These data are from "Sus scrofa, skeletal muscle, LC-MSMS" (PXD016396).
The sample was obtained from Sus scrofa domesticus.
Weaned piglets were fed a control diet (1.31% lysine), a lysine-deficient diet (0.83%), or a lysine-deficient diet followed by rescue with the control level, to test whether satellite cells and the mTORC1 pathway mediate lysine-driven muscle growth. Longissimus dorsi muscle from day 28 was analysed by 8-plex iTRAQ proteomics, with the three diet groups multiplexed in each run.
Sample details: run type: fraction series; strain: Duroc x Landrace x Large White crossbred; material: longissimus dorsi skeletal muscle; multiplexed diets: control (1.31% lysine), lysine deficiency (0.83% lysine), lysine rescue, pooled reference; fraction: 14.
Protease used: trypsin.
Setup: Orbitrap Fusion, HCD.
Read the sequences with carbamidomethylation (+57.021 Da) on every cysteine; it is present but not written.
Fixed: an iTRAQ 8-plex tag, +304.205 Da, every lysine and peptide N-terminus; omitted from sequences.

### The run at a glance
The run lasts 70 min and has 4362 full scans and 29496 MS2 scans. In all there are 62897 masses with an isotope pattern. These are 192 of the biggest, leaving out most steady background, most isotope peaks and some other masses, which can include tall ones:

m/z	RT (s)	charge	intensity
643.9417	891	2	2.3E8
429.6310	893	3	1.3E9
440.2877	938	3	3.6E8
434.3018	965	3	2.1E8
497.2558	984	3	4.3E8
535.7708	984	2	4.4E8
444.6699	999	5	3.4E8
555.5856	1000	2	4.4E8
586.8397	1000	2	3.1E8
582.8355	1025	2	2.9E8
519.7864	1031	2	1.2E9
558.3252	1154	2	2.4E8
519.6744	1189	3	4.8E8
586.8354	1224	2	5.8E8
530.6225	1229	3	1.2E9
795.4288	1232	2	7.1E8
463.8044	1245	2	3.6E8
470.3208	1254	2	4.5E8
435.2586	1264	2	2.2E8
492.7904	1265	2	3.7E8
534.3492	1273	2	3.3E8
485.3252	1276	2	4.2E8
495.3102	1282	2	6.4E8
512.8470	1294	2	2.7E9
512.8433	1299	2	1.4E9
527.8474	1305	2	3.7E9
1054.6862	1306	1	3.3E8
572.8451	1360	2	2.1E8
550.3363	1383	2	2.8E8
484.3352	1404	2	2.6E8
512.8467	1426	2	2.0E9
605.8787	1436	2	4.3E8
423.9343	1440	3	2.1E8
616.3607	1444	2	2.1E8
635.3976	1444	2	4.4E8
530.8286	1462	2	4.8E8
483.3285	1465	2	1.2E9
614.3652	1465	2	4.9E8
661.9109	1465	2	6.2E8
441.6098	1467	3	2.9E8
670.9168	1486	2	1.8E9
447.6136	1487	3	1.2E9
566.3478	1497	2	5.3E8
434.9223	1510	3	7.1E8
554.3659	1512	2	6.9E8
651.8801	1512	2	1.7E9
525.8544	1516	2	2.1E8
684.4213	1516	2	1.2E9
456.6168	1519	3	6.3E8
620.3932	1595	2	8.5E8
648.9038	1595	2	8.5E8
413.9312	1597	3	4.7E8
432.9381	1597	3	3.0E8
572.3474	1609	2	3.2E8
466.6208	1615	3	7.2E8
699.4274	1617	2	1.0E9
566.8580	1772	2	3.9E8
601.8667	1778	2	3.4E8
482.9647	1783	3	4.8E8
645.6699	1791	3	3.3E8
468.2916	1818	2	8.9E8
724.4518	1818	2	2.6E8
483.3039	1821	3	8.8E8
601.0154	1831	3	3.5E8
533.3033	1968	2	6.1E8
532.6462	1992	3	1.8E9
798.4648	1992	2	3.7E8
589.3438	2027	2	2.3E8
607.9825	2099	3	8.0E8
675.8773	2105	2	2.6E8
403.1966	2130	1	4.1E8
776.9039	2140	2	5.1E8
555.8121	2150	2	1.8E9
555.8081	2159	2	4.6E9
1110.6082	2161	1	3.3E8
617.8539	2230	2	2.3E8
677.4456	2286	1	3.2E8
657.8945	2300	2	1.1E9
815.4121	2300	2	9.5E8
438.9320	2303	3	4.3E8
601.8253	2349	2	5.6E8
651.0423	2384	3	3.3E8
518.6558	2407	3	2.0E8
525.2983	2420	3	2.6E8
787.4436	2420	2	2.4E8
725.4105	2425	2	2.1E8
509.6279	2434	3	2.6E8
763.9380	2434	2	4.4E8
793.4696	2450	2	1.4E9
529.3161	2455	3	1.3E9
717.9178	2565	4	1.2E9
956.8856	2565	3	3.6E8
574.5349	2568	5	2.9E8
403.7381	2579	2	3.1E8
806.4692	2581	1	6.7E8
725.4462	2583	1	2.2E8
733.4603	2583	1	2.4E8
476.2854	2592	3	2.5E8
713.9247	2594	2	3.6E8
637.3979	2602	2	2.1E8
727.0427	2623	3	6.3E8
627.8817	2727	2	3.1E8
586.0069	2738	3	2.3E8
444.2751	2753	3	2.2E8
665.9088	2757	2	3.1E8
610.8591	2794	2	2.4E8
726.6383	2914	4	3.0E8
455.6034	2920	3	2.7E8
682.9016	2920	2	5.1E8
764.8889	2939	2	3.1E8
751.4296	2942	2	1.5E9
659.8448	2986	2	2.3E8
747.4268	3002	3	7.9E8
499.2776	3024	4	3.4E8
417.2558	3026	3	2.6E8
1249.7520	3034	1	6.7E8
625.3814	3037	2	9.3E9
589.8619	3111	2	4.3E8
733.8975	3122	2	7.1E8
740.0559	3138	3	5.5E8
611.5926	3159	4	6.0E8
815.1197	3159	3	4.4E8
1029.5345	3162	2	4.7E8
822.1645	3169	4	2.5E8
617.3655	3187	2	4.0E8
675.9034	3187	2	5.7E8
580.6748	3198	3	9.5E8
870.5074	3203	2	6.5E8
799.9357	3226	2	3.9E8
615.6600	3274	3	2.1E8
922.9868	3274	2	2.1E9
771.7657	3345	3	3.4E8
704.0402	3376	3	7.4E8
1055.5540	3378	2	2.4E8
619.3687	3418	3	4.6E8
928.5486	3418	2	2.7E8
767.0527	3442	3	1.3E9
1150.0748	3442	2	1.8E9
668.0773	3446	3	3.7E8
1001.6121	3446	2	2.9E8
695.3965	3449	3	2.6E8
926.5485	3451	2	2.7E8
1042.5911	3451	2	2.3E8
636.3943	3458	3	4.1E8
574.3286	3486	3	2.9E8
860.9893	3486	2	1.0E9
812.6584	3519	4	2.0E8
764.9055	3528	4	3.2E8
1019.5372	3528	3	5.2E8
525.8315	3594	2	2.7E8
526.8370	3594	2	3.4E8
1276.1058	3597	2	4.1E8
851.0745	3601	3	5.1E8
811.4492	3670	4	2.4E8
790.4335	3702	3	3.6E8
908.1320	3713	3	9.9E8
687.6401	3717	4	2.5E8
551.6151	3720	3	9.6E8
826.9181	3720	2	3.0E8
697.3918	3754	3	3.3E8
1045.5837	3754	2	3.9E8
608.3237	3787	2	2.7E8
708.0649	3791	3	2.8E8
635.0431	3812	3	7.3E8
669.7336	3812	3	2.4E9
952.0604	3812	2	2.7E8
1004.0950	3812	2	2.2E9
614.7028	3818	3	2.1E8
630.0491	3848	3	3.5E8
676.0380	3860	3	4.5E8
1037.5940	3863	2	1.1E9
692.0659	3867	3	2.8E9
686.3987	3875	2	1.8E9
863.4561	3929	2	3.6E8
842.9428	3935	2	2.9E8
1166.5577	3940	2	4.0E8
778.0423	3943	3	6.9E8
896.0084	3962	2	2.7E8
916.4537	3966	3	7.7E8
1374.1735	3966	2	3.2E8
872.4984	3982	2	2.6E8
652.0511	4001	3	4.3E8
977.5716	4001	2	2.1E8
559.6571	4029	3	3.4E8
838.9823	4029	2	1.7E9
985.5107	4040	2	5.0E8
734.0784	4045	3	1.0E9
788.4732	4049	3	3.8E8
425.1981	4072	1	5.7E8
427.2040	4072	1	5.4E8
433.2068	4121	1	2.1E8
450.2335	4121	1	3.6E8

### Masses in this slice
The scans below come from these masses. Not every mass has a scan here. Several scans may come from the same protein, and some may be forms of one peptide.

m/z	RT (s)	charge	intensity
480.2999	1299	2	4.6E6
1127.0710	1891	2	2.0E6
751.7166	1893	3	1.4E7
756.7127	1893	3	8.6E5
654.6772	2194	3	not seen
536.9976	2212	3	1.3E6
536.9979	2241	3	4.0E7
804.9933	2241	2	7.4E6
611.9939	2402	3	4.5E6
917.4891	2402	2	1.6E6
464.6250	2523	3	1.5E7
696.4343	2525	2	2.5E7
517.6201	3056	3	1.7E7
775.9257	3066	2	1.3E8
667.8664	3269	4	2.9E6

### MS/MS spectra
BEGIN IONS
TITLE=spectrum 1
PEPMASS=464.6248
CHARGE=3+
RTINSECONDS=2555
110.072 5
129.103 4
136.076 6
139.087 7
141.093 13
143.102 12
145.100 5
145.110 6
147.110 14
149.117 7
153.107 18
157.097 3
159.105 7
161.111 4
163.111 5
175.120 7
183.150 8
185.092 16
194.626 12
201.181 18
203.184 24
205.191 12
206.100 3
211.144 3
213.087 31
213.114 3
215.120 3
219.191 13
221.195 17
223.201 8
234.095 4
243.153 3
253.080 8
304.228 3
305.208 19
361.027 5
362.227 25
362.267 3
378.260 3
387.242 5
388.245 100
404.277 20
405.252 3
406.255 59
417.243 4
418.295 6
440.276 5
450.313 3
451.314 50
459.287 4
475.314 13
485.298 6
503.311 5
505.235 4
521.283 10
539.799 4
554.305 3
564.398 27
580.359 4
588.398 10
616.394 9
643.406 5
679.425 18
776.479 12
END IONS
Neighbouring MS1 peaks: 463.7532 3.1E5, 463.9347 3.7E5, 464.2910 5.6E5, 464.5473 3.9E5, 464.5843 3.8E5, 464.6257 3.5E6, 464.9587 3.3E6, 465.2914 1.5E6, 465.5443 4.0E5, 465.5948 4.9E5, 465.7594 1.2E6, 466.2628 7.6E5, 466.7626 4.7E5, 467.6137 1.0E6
Proposed sequence: TPIPDLK (confidence 0.99)
From: Titin (A0A480SN35)
Fragment matches: y1 = 451.31; y2 = 564.40; y3 = 679.43; y4 = 776.48; b1 = 406.26; b2 = 503.31; b3 = 616.39; b2-H2O = 485.30; a1 = 378.26; a2 = 475.31; a3 = 588.40

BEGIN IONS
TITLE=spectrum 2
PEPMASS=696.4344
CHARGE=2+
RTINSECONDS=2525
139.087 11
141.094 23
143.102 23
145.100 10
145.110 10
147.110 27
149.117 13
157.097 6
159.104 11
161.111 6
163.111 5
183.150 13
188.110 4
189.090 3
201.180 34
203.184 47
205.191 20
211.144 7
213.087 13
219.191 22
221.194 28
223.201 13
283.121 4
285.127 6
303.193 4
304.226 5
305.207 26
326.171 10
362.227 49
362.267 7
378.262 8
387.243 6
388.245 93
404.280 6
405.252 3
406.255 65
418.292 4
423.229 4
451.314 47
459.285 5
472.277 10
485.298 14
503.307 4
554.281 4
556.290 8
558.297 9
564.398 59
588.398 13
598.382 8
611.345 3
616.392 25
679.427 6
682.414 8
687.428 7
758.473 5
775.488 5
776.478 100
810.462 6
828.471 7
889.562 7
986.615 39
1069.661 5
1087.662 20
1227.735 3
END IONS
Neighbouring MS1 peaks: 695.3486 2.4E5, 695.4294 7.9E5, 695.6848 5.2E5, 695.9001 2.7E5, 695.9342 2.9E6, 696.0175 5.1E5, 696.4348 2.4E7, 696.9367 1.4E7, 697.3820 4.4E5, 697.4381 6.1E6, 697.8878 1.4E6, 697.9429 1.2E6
Same neutral mass as scan 1, in a different charge state. Shared peaks include scan 1's b1, b2, b3, y1, y2, y3 and y4.
Proposed sequence: TPIPDLK (confidence 0.99)
From: Titin (A0A480SN35)
Fragment matches: y1 = 451.31; y2 = 564.40; y3 = 679.43; y4 = 776.48; y5 = 889.56; y6 = 986.62; b1 = 406.26; b2 = 503.31; b3 = 616.39; b5 = 828.47; y4-H2O = 758.47; b2-H2O = 485.30; b3-H2O = 598.38; b5-H2O = 810.46; a1 = 378.26; a3 = 588.40; precursor-H2O 2+ = 687.43; int. IPD = 326.17

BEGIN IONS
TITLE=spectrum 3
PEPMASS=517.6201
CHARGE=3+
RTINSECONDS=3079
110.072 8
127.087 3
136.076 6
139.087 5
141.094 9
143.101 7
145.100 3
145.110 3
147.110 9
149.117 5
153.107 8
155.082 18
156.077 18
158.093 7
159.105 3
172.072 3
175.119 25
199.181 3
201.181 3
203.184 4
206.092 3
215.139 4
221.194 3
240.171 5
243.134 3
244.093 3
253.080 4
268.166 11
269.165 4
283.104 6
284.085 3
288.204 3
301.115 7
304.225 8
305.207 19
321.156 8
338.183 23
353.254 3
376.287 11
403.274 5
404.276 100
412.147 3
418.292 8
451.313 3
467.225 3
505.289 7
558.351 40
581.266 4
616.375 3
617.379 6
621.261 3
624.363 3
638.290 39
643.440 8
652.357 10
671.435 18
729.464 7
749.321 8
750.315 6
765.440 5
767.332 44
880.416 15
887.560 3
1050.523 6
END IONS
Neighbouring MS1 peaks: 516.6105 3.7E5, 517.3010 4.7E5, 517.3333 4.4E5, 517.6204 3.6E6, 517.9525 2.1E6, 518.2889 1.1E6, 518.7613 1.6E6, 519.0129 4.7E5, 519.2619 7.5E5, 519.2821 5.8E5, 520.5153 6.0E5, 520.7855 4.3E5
Proposed sequence: VPGLIEGNEYR (confidence 0.99)
From: Titin (A0A480SN35)
Fragment matches: y1 = 175.12; y2 = 338.18; y3 = 467.23; y4 = 581.27; y5 = 638.29; y6 = 767.33; y7 = 880.42; y9 = 1050.52; b3 = 558.35; b4 = 671.44; y1-NH3 = 158.09; y2-NH3 = 321.16; y5-NH3 = 621.26; y6-H2O = 749.32; a1 = 376.29; a4 = 643.44; int. PG-CO = 127.09; int. PG = 155.08; int. GN = 172.07; int. IE-CO = 215.14; int. IE = 243.13; int. NE = 244.09; int. PGL = 268.17; int. EGN-H2O = 283.10; int. EGN = 301.12; imm. Y = 136.08

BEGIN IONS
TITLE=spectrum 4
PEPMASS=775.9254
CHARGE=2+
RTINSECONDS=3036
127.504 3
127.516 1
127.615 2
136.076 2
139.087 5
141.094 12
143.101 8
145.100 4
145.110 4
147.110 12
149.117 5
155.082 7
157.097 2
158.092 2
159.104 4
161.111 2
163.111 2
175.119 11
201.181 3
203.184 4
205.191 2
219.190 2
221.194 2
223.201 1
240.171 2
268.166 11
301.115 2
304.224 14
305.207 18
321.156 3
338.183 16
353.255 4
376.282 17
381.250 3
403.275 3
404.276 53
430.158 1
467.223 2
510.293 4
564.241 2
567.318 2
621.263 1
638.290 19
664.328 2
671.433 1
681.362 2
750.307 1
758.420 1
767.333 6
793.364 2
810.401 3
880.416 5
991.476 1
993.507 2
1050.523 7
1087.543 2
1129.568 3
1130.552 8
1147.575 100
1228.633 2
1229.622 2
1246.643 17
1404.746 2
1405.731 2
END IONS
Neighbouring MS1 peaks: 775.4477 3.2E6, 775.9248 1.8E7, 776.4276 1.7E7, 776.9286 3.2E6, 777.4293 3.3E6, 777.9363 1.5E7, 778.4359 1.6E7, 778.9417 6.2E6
Same neutral mass as scan 3, in a different charge state. The peaks in common include that scan's y1, y2, y3, y5, y6, y7 and y9.
Proposed sequence: VPGLIEGNEYR (confidence 0.99)
From: Titin (A0A480SN35)
Fragment matches: y1 = 175.12; y2 = 338.18; y3 = 467.22; y5 = 638.29; y6 = 767.33; y7 = 880.42; y8 = 993.51; y9 = 1050.52; y10 = 1147.58; y1-NH3 = 158.09; y2-NH3 = 321.16; y4-NH3 = 564.24; y5-NH3 = 621.26; y6-NH3 = 750.31; y10-H2O = 1129.57; y10-NH3 = 1130.55; int. PG = 155.08; int. PGL = 268.17; int. EGN = 301.12; int. PGLI = 381.25; int. EGNE = 430.16; int. PGLIE = 510.29; int. PGLIEG = 567.32; imm. Y = 136.08

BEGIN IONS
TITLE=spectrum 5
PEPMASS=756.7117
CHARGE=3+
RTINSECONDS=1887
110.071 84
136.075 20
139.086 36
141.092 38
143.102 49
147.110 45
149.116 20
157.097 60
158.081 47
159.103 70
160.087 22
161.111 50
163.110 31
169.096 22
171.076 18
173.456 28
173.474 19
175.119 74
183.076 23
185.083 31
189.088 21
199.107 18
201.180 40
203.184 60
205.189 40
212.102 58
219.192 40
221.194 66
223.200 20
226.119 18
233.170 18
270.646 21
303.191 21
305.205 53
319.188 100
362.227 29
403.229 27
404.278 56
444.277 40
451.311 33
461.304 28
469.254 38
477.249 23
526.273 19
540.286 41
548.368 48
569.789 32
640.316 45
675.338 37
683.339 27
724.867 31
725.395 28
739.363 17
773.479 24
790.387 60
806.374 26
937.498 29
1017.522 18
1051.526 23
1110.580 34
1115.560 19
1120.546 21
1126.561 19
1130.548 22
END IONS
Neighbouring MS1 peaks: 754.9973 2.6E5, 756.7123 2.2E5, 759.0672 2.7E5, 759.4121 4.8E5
Proposed sequence: RPTYDGGSP[Oxidation]NLSYHVER (confidence 0.65); else something else (confidence 0.35)
From: Titin (A0A480SN35), if the peptide is right
Fragment matches: y1 = 175.12; y3 = 403.23; y4 = 540.29; y4 2+ = 270.65; y6 = 790.39; y8 = 1017.52; y9 = 1130.55; b5 = 937.50; b5 2+ = 469.25; b7 = 1051.53; b7 2+ = 526.27; b8 2+ = 569.79; b10 2+ = 683.34; imm. H = 110.07; imm. Y = 136.08

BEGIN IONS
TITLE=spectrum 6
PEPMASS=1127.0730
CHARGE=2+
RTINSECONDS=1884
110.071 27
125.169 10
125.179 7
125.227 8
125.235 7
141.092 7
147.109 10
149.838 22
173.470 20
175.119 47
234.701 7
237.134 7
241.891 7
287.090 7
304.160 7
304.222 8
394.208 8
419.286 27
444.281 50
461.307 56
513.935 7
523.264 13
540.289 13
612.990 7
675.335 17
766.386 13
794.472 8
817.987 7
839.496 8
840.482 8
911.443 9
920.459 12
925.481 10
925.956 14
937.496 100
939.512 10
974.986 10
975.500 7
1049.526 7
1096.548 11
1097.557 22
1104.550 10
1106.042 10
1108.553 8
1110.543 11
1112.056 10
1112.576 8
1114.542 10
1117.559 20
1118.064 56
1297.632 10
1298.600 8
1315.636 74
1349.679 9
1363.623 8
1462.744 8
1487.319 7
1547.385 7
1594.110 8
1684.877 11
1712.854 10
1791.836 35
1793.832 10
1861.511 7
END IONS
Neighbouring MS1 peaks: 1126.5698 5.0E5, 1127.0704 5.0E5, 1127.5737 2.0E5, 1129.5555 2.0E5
Proposed sequence: RPTYDGGSPNLSYHVER isolated at M+1 (confidence 0.99)
From: Titin (A0A480SN35)
Fragment matches: y1 = 175.12; y2 = 304.16; y4 = 540.29; y9 = 1114.54; y12 = 1315.64; y16 = 1791.84; b1 = 461.31; b5 = 937.50; b10 = 1349.68; b10 2+ = 675.34; b11 = 1462.74; b13 = 1712.85; b15 2+ = 974.99; y4-NH3 = 523.26; y9-H2O = 1096.55; y9-NH3 = 1097.56; y12-H2O = 1297.63; y12-NH3 = 1298.60; b12-H2O 2+ = 766.39; precursor-H2O 2+ = 1117.56; precursor-NH3 2+ = 1118.06; int. HV = 237.13; imm. H = 110.07

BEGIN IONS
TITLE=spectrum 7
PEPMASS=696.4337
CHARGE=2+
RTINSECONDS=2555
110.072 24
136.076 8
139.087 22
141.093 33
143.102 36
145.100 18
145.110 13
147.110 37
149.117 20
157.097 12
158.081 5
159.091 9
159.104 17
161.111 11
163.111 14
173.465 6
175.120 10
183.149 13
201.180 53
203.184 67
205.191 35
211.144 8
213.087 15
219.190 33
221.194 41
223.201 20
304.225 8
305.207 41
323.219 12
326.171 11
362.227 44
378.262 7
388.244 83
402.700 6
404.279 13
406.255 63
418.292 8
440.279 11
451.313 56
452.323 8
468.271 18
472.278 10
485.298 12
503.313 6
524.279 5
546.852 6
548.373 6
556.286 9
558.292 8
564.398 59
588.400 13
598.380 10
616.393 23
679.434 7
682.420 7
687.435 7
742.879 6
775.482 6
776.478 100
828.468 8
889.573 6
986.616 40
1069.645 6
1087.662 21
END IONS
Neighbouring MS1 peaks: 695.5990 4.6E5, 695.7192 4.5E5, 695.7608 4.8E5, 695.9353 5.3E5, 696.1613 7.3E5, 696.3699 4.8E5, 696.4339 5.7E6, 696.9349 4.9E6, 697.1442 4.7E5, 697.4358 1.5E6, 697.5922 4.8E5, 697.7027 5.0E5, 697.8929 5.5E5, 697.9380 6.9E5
The same neutral mass as scan 1, at another charge and at about the same time. Shared peaks include scan 1's b1, b2, b3, y1, y2, y3 and y4.
Proposed sequence: TPIPDLK (confidence 0.99)
From: Titin (A0A480SN35)
Fragment matches: y1 = 451.31; y2 = 564.40; y3 = 679.43; y4 = 776.48; y5 = 889.57; y6 = 986.62; b1 = 406.26; b2 = 503.31; b3 = 616.39; b5 = 828.47; b2-H2O = 485.30; b3-H2O = 598.38; a1 = 378.26; a3 = 588.40; precursor-H2O 2+ = 687.44; int. IPD = 326.17

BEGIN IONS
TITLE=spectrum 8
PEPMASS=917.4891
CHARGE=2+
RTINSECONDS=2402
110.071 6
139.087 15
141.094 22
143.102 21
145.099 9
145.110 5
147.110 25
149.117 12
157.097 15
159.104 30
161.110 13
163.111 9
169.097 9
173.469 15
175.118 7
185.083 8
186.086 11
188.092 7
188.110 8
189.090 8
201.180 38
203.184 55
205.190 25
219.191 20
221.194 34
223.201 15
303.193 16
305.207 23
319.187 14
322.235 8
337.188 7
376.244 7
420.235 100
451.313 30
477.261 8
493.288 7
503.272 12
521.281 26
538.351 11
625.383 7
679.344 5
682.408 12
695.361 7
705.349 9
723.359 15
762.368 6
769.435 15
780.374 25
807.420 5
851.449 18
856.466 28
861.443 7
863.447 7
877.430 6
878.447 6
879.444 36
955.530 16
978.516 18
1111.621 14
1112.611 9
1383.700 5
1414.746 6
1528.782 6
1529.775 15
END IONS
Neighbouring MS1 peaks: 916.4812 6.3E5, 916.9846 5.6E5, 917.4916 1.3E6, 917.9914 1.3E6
Proposed sequence: DTW[Oxidation]GVVSSGSSK (confidence 0.90)
From: Titin (A0A480SN35)
Fragment matches: y1 = 451.31; y2 = 538.35; y3 = 625.38; y4 = 682.41; y5 = 769.44; y6 = 856.47; y7 = 955.53; y9 = 1111.62; y11 = 1414.75; b1 = 420.24; b2 = 521.28; b3 = 723.36; b4 = 780.37; b5 = 879.44; b6 = 978.52; b2-H2O = 503.27; b3-H2O = 705.35; b4-H2O = 762.37; b5-H2O = 861.44; a2 = 493.29; a3 = 695.36; a5 = 851.45; int. GV = 157.10

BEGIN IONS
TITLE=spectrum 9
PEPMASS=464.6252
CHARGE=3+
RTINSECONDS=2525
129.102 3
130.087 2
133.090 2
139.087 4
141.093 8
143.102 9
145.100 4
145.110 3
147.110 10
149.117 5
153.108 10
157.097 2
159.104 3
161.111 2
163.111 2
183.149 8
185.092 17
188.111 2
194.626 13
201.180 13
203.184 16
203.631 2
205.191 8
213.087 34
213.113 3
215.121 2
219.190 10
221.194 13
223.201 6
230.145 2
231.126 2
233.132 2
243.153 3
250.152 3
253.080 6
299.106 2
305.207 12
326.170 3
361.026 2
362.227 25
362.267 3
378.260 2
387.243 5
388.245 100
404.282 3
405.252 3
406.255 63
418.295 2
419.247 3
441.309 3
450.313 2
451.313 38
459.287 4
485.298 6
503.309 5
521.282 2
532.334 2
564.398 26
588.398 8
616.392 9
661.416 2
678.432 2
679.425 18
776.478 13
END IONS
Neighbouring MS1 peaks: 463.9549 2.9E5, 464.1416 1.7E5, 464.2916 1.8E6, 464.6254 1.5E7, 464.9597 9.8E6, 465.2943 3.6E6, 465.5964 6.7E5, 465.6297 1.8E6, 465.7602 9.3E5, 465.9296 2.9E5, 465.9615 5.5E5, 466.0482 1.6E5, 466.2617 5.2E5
The same neutral mass as scan 2, at another charge and at about the same time. Recurring here: scan 2's b1, b2, b3, y1, y2, y3 and y4.
Proposed sequence: TPIPDLK (confidence 0.99)
From: Titin (A0A480SN35)
Fragment matches: y1 = 451.31; y2 = 564.40; y3 = 679.43; y4 = 776.48; b1 = 406.26; b2 = 503.31; b3 = 616.39; y3-H2O = 661.42; b2-H2O = 485.30; a1 = 378.26; a3 = 588.40; int. IPD = 326.17; whole tag = 305.21

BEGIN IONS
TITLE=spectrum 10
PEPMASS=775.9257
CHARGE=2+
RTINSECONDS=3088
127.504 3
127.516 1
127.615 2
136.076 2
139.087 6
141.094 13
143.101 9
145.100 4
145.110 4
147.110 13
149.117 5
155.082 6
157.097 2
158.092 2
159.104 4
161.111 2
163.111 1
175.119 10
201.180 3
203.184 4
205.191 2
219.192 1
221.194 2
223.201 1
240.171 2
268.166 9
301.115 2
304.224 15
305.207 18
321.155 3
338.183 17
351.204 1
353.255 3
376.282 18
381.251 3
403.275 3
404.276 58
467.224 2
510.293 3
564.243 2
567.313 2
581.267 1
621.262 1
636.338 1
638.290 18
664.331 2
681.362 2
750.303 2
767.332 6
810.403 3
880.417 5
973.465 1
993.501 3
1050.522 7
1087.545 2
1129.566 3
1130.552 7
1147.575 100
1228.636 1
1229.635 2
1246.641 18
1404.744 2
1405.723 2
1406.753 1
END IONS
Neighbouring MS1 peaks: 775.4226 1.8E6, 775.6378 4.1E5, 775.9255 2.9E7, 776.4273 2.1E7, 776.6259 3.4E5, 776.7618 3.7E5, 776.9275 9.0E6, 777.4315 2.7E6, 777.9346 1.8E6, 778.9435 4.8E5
The same precursor as scan 4. Recurring here: that scan's y2, y3, y5, y6, y7, y8, y9 and y10.
Proposed sequence: VPGLIEGNEYR (confidence 0.99)
From: Titin (A0A480SN35)
Fragment matches: y1 = 175.12; y2 = 338.18; y3 = 467.22; y4 = 581.27; y5 = 638.29; y6 = 767.33; y7 = 880.42; y8 = 993.50; y9 = 1050.52; y10 = 1147.58; y1-NH3 = 158.09; y2-NH3 = 321.16; y4-NH3 = 564.24; y5-NH3 = 621.26; y6-NH3 = 750.30; y10-H2O = 1129.57; y10-NH3 = 1130.55; int. PG = 155.08; int. PGL = 268.17; int. EGN = 301.12; int. PGLI = 381.25; int. PGLIE = 510.29; int. PGLIEG = 567.31; imm. Y = 136.08

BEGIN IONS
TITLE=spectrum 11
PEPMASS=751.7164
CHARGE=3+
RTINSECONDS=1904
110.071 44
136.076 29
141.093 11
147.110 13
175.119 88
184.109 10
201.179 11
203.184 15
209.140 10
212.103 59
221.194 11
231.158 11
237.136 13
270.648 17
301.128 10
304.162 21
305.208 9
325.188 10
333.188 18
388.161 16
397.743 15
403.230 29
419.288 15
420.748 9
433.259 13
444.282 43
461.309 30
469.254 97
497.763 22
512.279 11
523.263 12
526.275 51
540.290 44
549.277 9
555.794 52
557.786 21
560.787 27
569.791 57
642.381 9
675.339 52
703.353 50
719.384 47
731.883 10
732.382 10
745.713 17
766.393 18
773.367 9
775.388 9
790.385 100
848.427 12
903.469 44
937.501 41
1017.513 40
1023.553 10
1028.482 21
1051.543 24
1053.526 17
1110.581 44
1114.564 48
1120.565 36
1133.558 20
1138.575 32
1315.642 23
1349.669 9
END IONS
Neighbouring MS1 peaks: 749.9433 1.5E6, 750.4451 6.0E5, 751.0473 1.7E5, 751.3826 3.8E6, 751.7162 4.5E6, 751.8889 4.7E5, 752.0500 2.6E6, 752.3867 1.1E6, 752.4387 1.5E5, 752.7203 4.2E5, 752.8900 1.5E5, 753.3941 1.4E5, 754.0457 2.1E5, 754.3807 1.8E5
Proposed sequence: RPTYDGGSPNLSYHVER isolated at M+1 (confidence 0.99)
From: Titin (A0A480SN35)
Fragment matches: y1 = 175.12; y2 = 304.16; y3 = 403.23; y4 = 540.29; y4 2+ = 270.65; y5 = 703.35; y6 = 790.39; y7 = 903.47; y8 = 1017.51; y9 = 1114.56; y9 2+ = 557.79; y12 = 1315.64; b1 = 461.31; b1 2+ = 231.16; b5 = 937.50; b5 2+ = 469.25; b6 2+ = 497.76; b7 = 1051.54; b7 2+ = 526.28; b8 = 1138.58; b8 2+ = 569.79; b10 = 1349.67; b10 2+ = 675.34; b11 2+ = 731.88; b12 2+ = 775.39; y4-NH3 = 523.26; y6-NH3 = 773.37; y9-NH3 2+ = 549.28; b3-NH3 = 642.38; b8-H2O = 1120.57; b8-H2O 2+ = 560.79; b12-H2O 2+ = 766.39; b13-NH3 2+ = 848.43; a7 = 1023.55; a8 = 1110.58; precursor-NH3 3+ = 745.71; int. PN-CO = 184.11; int. HV-CO = 209.14; int. PN = 212.10; int. HV = 237.14; int. YH = 301.13; int. PNL = 325.19; int. SYH = 388.16; imm. H = 110.07; imm. Y = 136.08; b11 2+ 13C = 732.38

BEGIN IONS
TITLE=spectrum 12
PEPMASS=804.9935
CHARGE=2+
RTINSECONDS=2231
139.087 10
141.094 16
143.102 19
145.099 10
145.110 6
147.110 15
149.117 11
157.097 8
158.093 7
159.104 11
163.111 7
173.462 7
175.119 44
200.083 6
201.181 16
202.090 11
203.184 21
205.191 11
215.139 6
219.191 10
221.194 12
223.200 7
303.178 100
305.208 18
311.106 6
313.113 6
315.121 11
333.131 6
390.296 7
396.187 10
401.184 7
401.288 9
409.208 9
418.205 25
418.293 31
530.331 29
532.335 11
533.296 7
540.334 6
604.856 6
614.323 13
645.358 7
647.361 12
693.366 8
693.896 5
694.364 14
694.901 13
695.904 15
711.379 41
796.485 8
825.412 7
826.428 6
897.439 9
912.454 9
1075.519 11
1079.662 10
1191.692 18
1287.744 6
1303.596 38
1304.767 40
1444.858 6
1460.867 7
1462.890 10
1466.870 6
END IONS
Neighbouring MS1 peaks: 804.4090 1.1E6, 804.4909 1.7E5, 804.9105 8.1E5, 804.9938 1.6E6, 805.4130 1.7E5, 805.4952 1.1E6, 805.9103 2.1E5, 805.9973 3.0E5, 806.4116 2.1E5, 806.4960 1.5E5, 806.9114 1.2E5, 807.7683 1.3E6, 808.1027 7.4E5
Proposed sequence: INKDELIR (confidence 0.99)
From: Titin (A0A480SN35)
Fragment matches: y1 = 175.12; y3 = 401.29; y4 = 530.33; y5 = 645.36; y7 = 1191.69; b1 = 418.29; b2 = 532.34; b4 = 1079.66; b4 2+ = 540.33; b5 2+ = 604.86; y1-NH3 = 158.09; b6-NH3 = 1304.77; a1 = 390.30; precursor-NH3 2+ = 796.49

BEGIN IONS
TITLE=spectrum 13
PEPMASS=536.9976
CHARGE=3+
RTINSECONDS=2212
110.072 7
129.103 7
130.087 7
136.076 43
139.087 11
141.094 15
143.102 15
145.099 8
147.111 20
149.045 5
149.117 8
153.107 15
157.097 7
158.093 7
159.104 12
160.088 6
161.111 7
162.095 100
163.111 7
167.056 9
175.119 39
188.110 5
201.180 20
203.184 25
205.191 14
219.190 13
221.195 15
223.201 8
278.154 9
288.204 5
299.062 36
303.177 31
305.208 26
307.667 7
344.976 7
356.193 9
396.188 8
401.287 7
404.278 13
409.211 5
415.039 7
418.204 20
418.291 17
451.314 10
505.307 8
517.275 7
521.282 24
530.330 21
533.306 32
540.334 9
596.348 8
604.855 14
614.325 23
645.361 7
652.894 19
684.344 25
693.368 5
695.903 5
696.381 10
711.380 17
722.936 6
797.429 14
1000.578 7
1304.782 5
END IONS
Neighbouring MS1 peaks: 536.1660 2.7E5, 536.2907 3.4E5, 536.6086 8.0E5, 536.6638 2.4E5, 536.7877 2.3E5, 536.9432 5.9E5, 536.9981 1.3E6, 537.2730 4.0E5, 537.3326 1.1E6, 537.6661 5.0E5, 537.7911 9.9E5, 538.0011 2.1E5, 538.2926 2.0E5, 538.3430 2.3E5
Same neutral mass as scan 12, at another charge and at about the same time. Recurring here: scan 12's b1, b4 2+, b5 2+, y1, y3, y4 and y5.
Proposed sequence: INKDELIR (confidence 0.99)
From: Titin (A0A480SN35)
Fragment matches: y1 = 175.12; y2 = 288.20; y3 = 401.29; y4 = 530.33; y5 = 645.36; y7 2+ = 596.35; b1 = 418.29; b4 2+ = 540.33; b5 2+ = 604.86; y1-NH3 = 158.09; b6-NH3 = 1304.78; b6-NH3 2+ = 652.89

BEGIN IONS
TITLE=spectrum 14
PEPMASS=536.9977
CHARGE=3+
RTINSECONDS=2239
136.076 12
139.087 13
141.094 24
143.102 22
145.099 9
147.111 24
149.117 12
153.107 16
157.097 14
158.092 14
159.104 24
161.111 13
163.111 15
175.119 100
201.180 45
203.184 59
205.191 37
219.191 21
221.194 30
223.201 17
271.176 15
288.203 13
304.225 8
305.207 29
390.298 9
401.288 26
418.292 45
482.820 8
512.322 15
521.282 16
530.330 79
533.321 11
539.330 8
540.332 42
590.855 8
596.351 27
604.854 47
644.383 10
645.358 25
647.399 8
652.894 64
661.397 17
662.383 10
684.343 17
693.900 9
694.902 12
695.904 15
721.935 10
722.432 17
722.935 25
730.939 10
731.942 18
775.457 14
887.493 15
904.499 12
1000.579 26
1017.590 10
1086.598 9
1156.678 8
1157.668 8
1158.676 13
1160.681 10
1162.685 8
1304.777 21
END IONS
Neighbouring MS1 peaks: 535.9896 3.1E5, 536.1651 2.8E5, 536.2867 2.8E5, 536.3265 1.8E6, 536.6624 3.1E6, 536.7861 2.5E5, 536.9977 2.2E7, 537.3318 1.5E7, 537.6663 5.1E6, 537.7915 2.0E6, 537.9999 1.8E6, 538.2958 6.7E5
Same precursor as scan 13 and at about the same time. Recurring here: that scan's b4 2+, b5 2+, y1, y2, y3, y4, y5 and y7 2+.
Proposed sequence: INKDELIR (confidence 0.99)
From: Titin (A0A480SN35)
Fragment matches: y1 = 175.12; y2 = 288.20; y3 = 401.29; y4 = 530.33; y5 = 645.36; y6 2+ = 539.33; y7 2+ = 596.35; b1 = 418.29; b3 2+ = 482.82; b4 2+ = 540.33; b5 2+ = 604.85; b6 2+ = 661.40; y1-NH3 = 158.09; y2-NH3 = 271.18; y4-H2O = 512.32; b6-NH3 = 1304.78; b6-NH3 2+ = 652.89; a1 = 390.30

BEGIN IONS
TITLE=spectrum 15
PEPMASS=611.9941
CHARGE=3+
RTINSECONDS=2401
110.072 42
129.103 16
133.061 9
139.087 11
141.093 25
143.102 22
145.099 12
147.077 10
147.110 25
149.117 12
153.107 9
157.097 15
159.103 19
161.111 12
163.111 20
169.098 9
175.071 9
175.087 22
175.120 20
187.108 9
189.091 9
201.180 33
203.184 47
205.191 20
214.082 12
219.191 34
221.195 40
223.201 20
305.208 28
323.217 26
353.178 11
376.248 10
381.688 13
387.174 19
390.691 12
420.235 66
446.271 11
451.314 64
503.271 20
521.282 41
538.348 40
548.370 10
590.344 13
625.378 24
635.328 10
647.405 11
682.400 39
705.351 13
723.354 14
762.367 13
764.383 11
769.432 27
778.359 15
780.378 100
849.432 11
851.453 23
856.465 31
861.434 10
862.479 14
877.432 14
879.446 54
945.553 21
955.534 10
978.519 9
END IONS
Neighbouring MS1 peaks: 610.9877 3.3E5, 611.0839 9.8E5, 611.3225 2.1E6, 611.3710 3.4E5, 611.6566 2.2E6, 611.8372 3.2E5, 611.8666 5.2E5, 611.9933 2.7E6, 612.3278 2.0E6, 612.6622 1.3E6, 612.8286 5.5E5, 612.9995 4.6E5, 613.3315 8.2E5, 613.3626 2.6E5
Same neutral mass as scan 8, in a different charge state and at about the same time. The peaks in common include scan 8's b6, y1, y2, y3, y4, y5, y6 and y7.
Proposed sequence: DTW[Oxidation]GVVSSGSSK (confidence 0.90)
From: Titin (A0A480SN35)
Fragment matches: y1 = 451.31; y2 = 538.35; y3 = 625.38; y4 = 682.40; y5 = 769.43; y6 = 856.47; y7 = 955.53; b1 = 420.24; b2 = 521.28; b3 = 723.35; b4 = 780.38; b5 = 879.45; b6 = 978.52; b2-H2O = 503.27; b3-H2O = 705.35; b4-H2O = 762.37; b5-H2O = 861.43; a5 = 851.45; int. GV-CO = 129.10; int. SS-CO = 147.08; int. GV = 157.10; int. VS-H2O = 169.10; int. SS = 175.07; int. VS = 187.11

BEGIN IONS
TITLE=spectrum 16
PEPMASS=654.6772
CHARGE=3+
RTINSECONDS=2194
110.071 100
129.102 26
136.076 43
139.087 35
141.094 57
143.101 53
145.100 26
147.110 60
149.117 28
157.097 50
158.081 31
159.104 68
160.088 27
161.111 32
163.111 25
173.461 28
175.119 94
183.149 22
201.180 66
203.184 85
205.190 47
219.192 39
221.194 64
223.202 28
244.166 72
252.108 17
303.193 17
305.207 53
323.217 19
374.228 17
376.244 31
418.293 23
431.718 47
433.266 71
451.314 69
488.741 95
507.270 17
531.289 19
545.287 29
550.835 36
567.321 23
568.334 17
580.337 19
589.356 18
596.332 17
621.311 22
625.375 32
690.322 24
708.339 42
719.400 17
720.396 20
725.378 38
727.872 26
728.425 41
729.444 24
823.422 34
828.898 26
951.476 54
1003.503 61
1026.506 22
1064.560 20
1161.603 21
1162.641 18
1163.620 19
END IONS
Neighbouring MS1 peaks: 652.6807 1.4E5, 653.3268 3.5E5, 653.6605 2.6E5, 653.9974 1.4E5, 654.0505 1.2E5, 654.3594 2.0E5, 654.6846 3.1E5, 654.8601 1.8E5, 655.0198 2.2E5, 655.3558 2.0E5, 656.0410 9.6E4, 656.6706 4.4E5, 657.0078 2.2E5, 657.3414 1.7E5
Proposed sequence: SDGGSPITGYYVERR isolated at M+1 (confidence 0.60); else something else (confidence 0.40)
From: Titin (A0A480SN35), if the peptide is right
Fragment matches: y1 = 175.12; y13 2+ = 727.87; b2 = 507.27; b4 = 621.31; b5 = 708.34; y8-NH3 = 1026.51; imm. Y = 136.08

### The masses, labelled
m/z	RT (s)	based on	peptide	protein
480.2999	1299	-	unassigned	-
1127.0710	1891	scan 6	RPTYDGGSPNLSYHVER isolated at M+1	Titin (A0A480SN35)
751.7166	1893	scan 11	RPTYDGGSPNLSYHVER isolated at M+1	Titin (A0A480SN35)
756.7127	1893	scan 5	RPTYDGGSP[Oxidation]NLSYHVER (uncertain)	Titin (A0A480SN35), if the peptide is right
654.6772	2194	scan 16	SDGGSPITGYYVERR isolated at M+1 (uncertain)	Titin (A0A480SN35), if the peptide is right
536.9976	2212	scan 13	INKDELIR	Titin (A0A480SN35)
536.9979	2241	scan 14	INKDELIR	Titin (A0A480SN35)
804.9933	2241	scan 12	INKDELIR	Titin (A0A480SN35)
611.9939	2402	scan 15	DTW[Oxidation]GVVSSGSSK	Titin (A0A480SN35)
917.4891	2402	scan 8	DTW[Oxidation]GVVSSGSSK	Titin (A0A480SN35)
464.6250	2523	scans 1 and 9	TPIPDLK	Titin (A0A480SN35)
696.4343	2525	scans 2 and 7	TPIPDLK	Titin (A0A480SN35)
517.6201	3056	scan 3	VPGLIEGNEYR	Titin (A0A480SN35)
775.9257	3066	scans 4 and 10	VPGLIEGNEYR	Titin (A0A480SN35)
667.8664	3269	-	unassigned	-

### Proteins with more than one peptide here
- Scans 1, 2, 3, 4, 6, 7, 8, 9, 10, 11, 12, 13, 14 and 15: 5 peptides of Titin (A0A480SN35). These scans cover residues 12424-12435, 12530-12536, 12628-12635, 12641-12651 and 12898-12914 of its 28113 residues. Scans 5 and 16 may belong here too.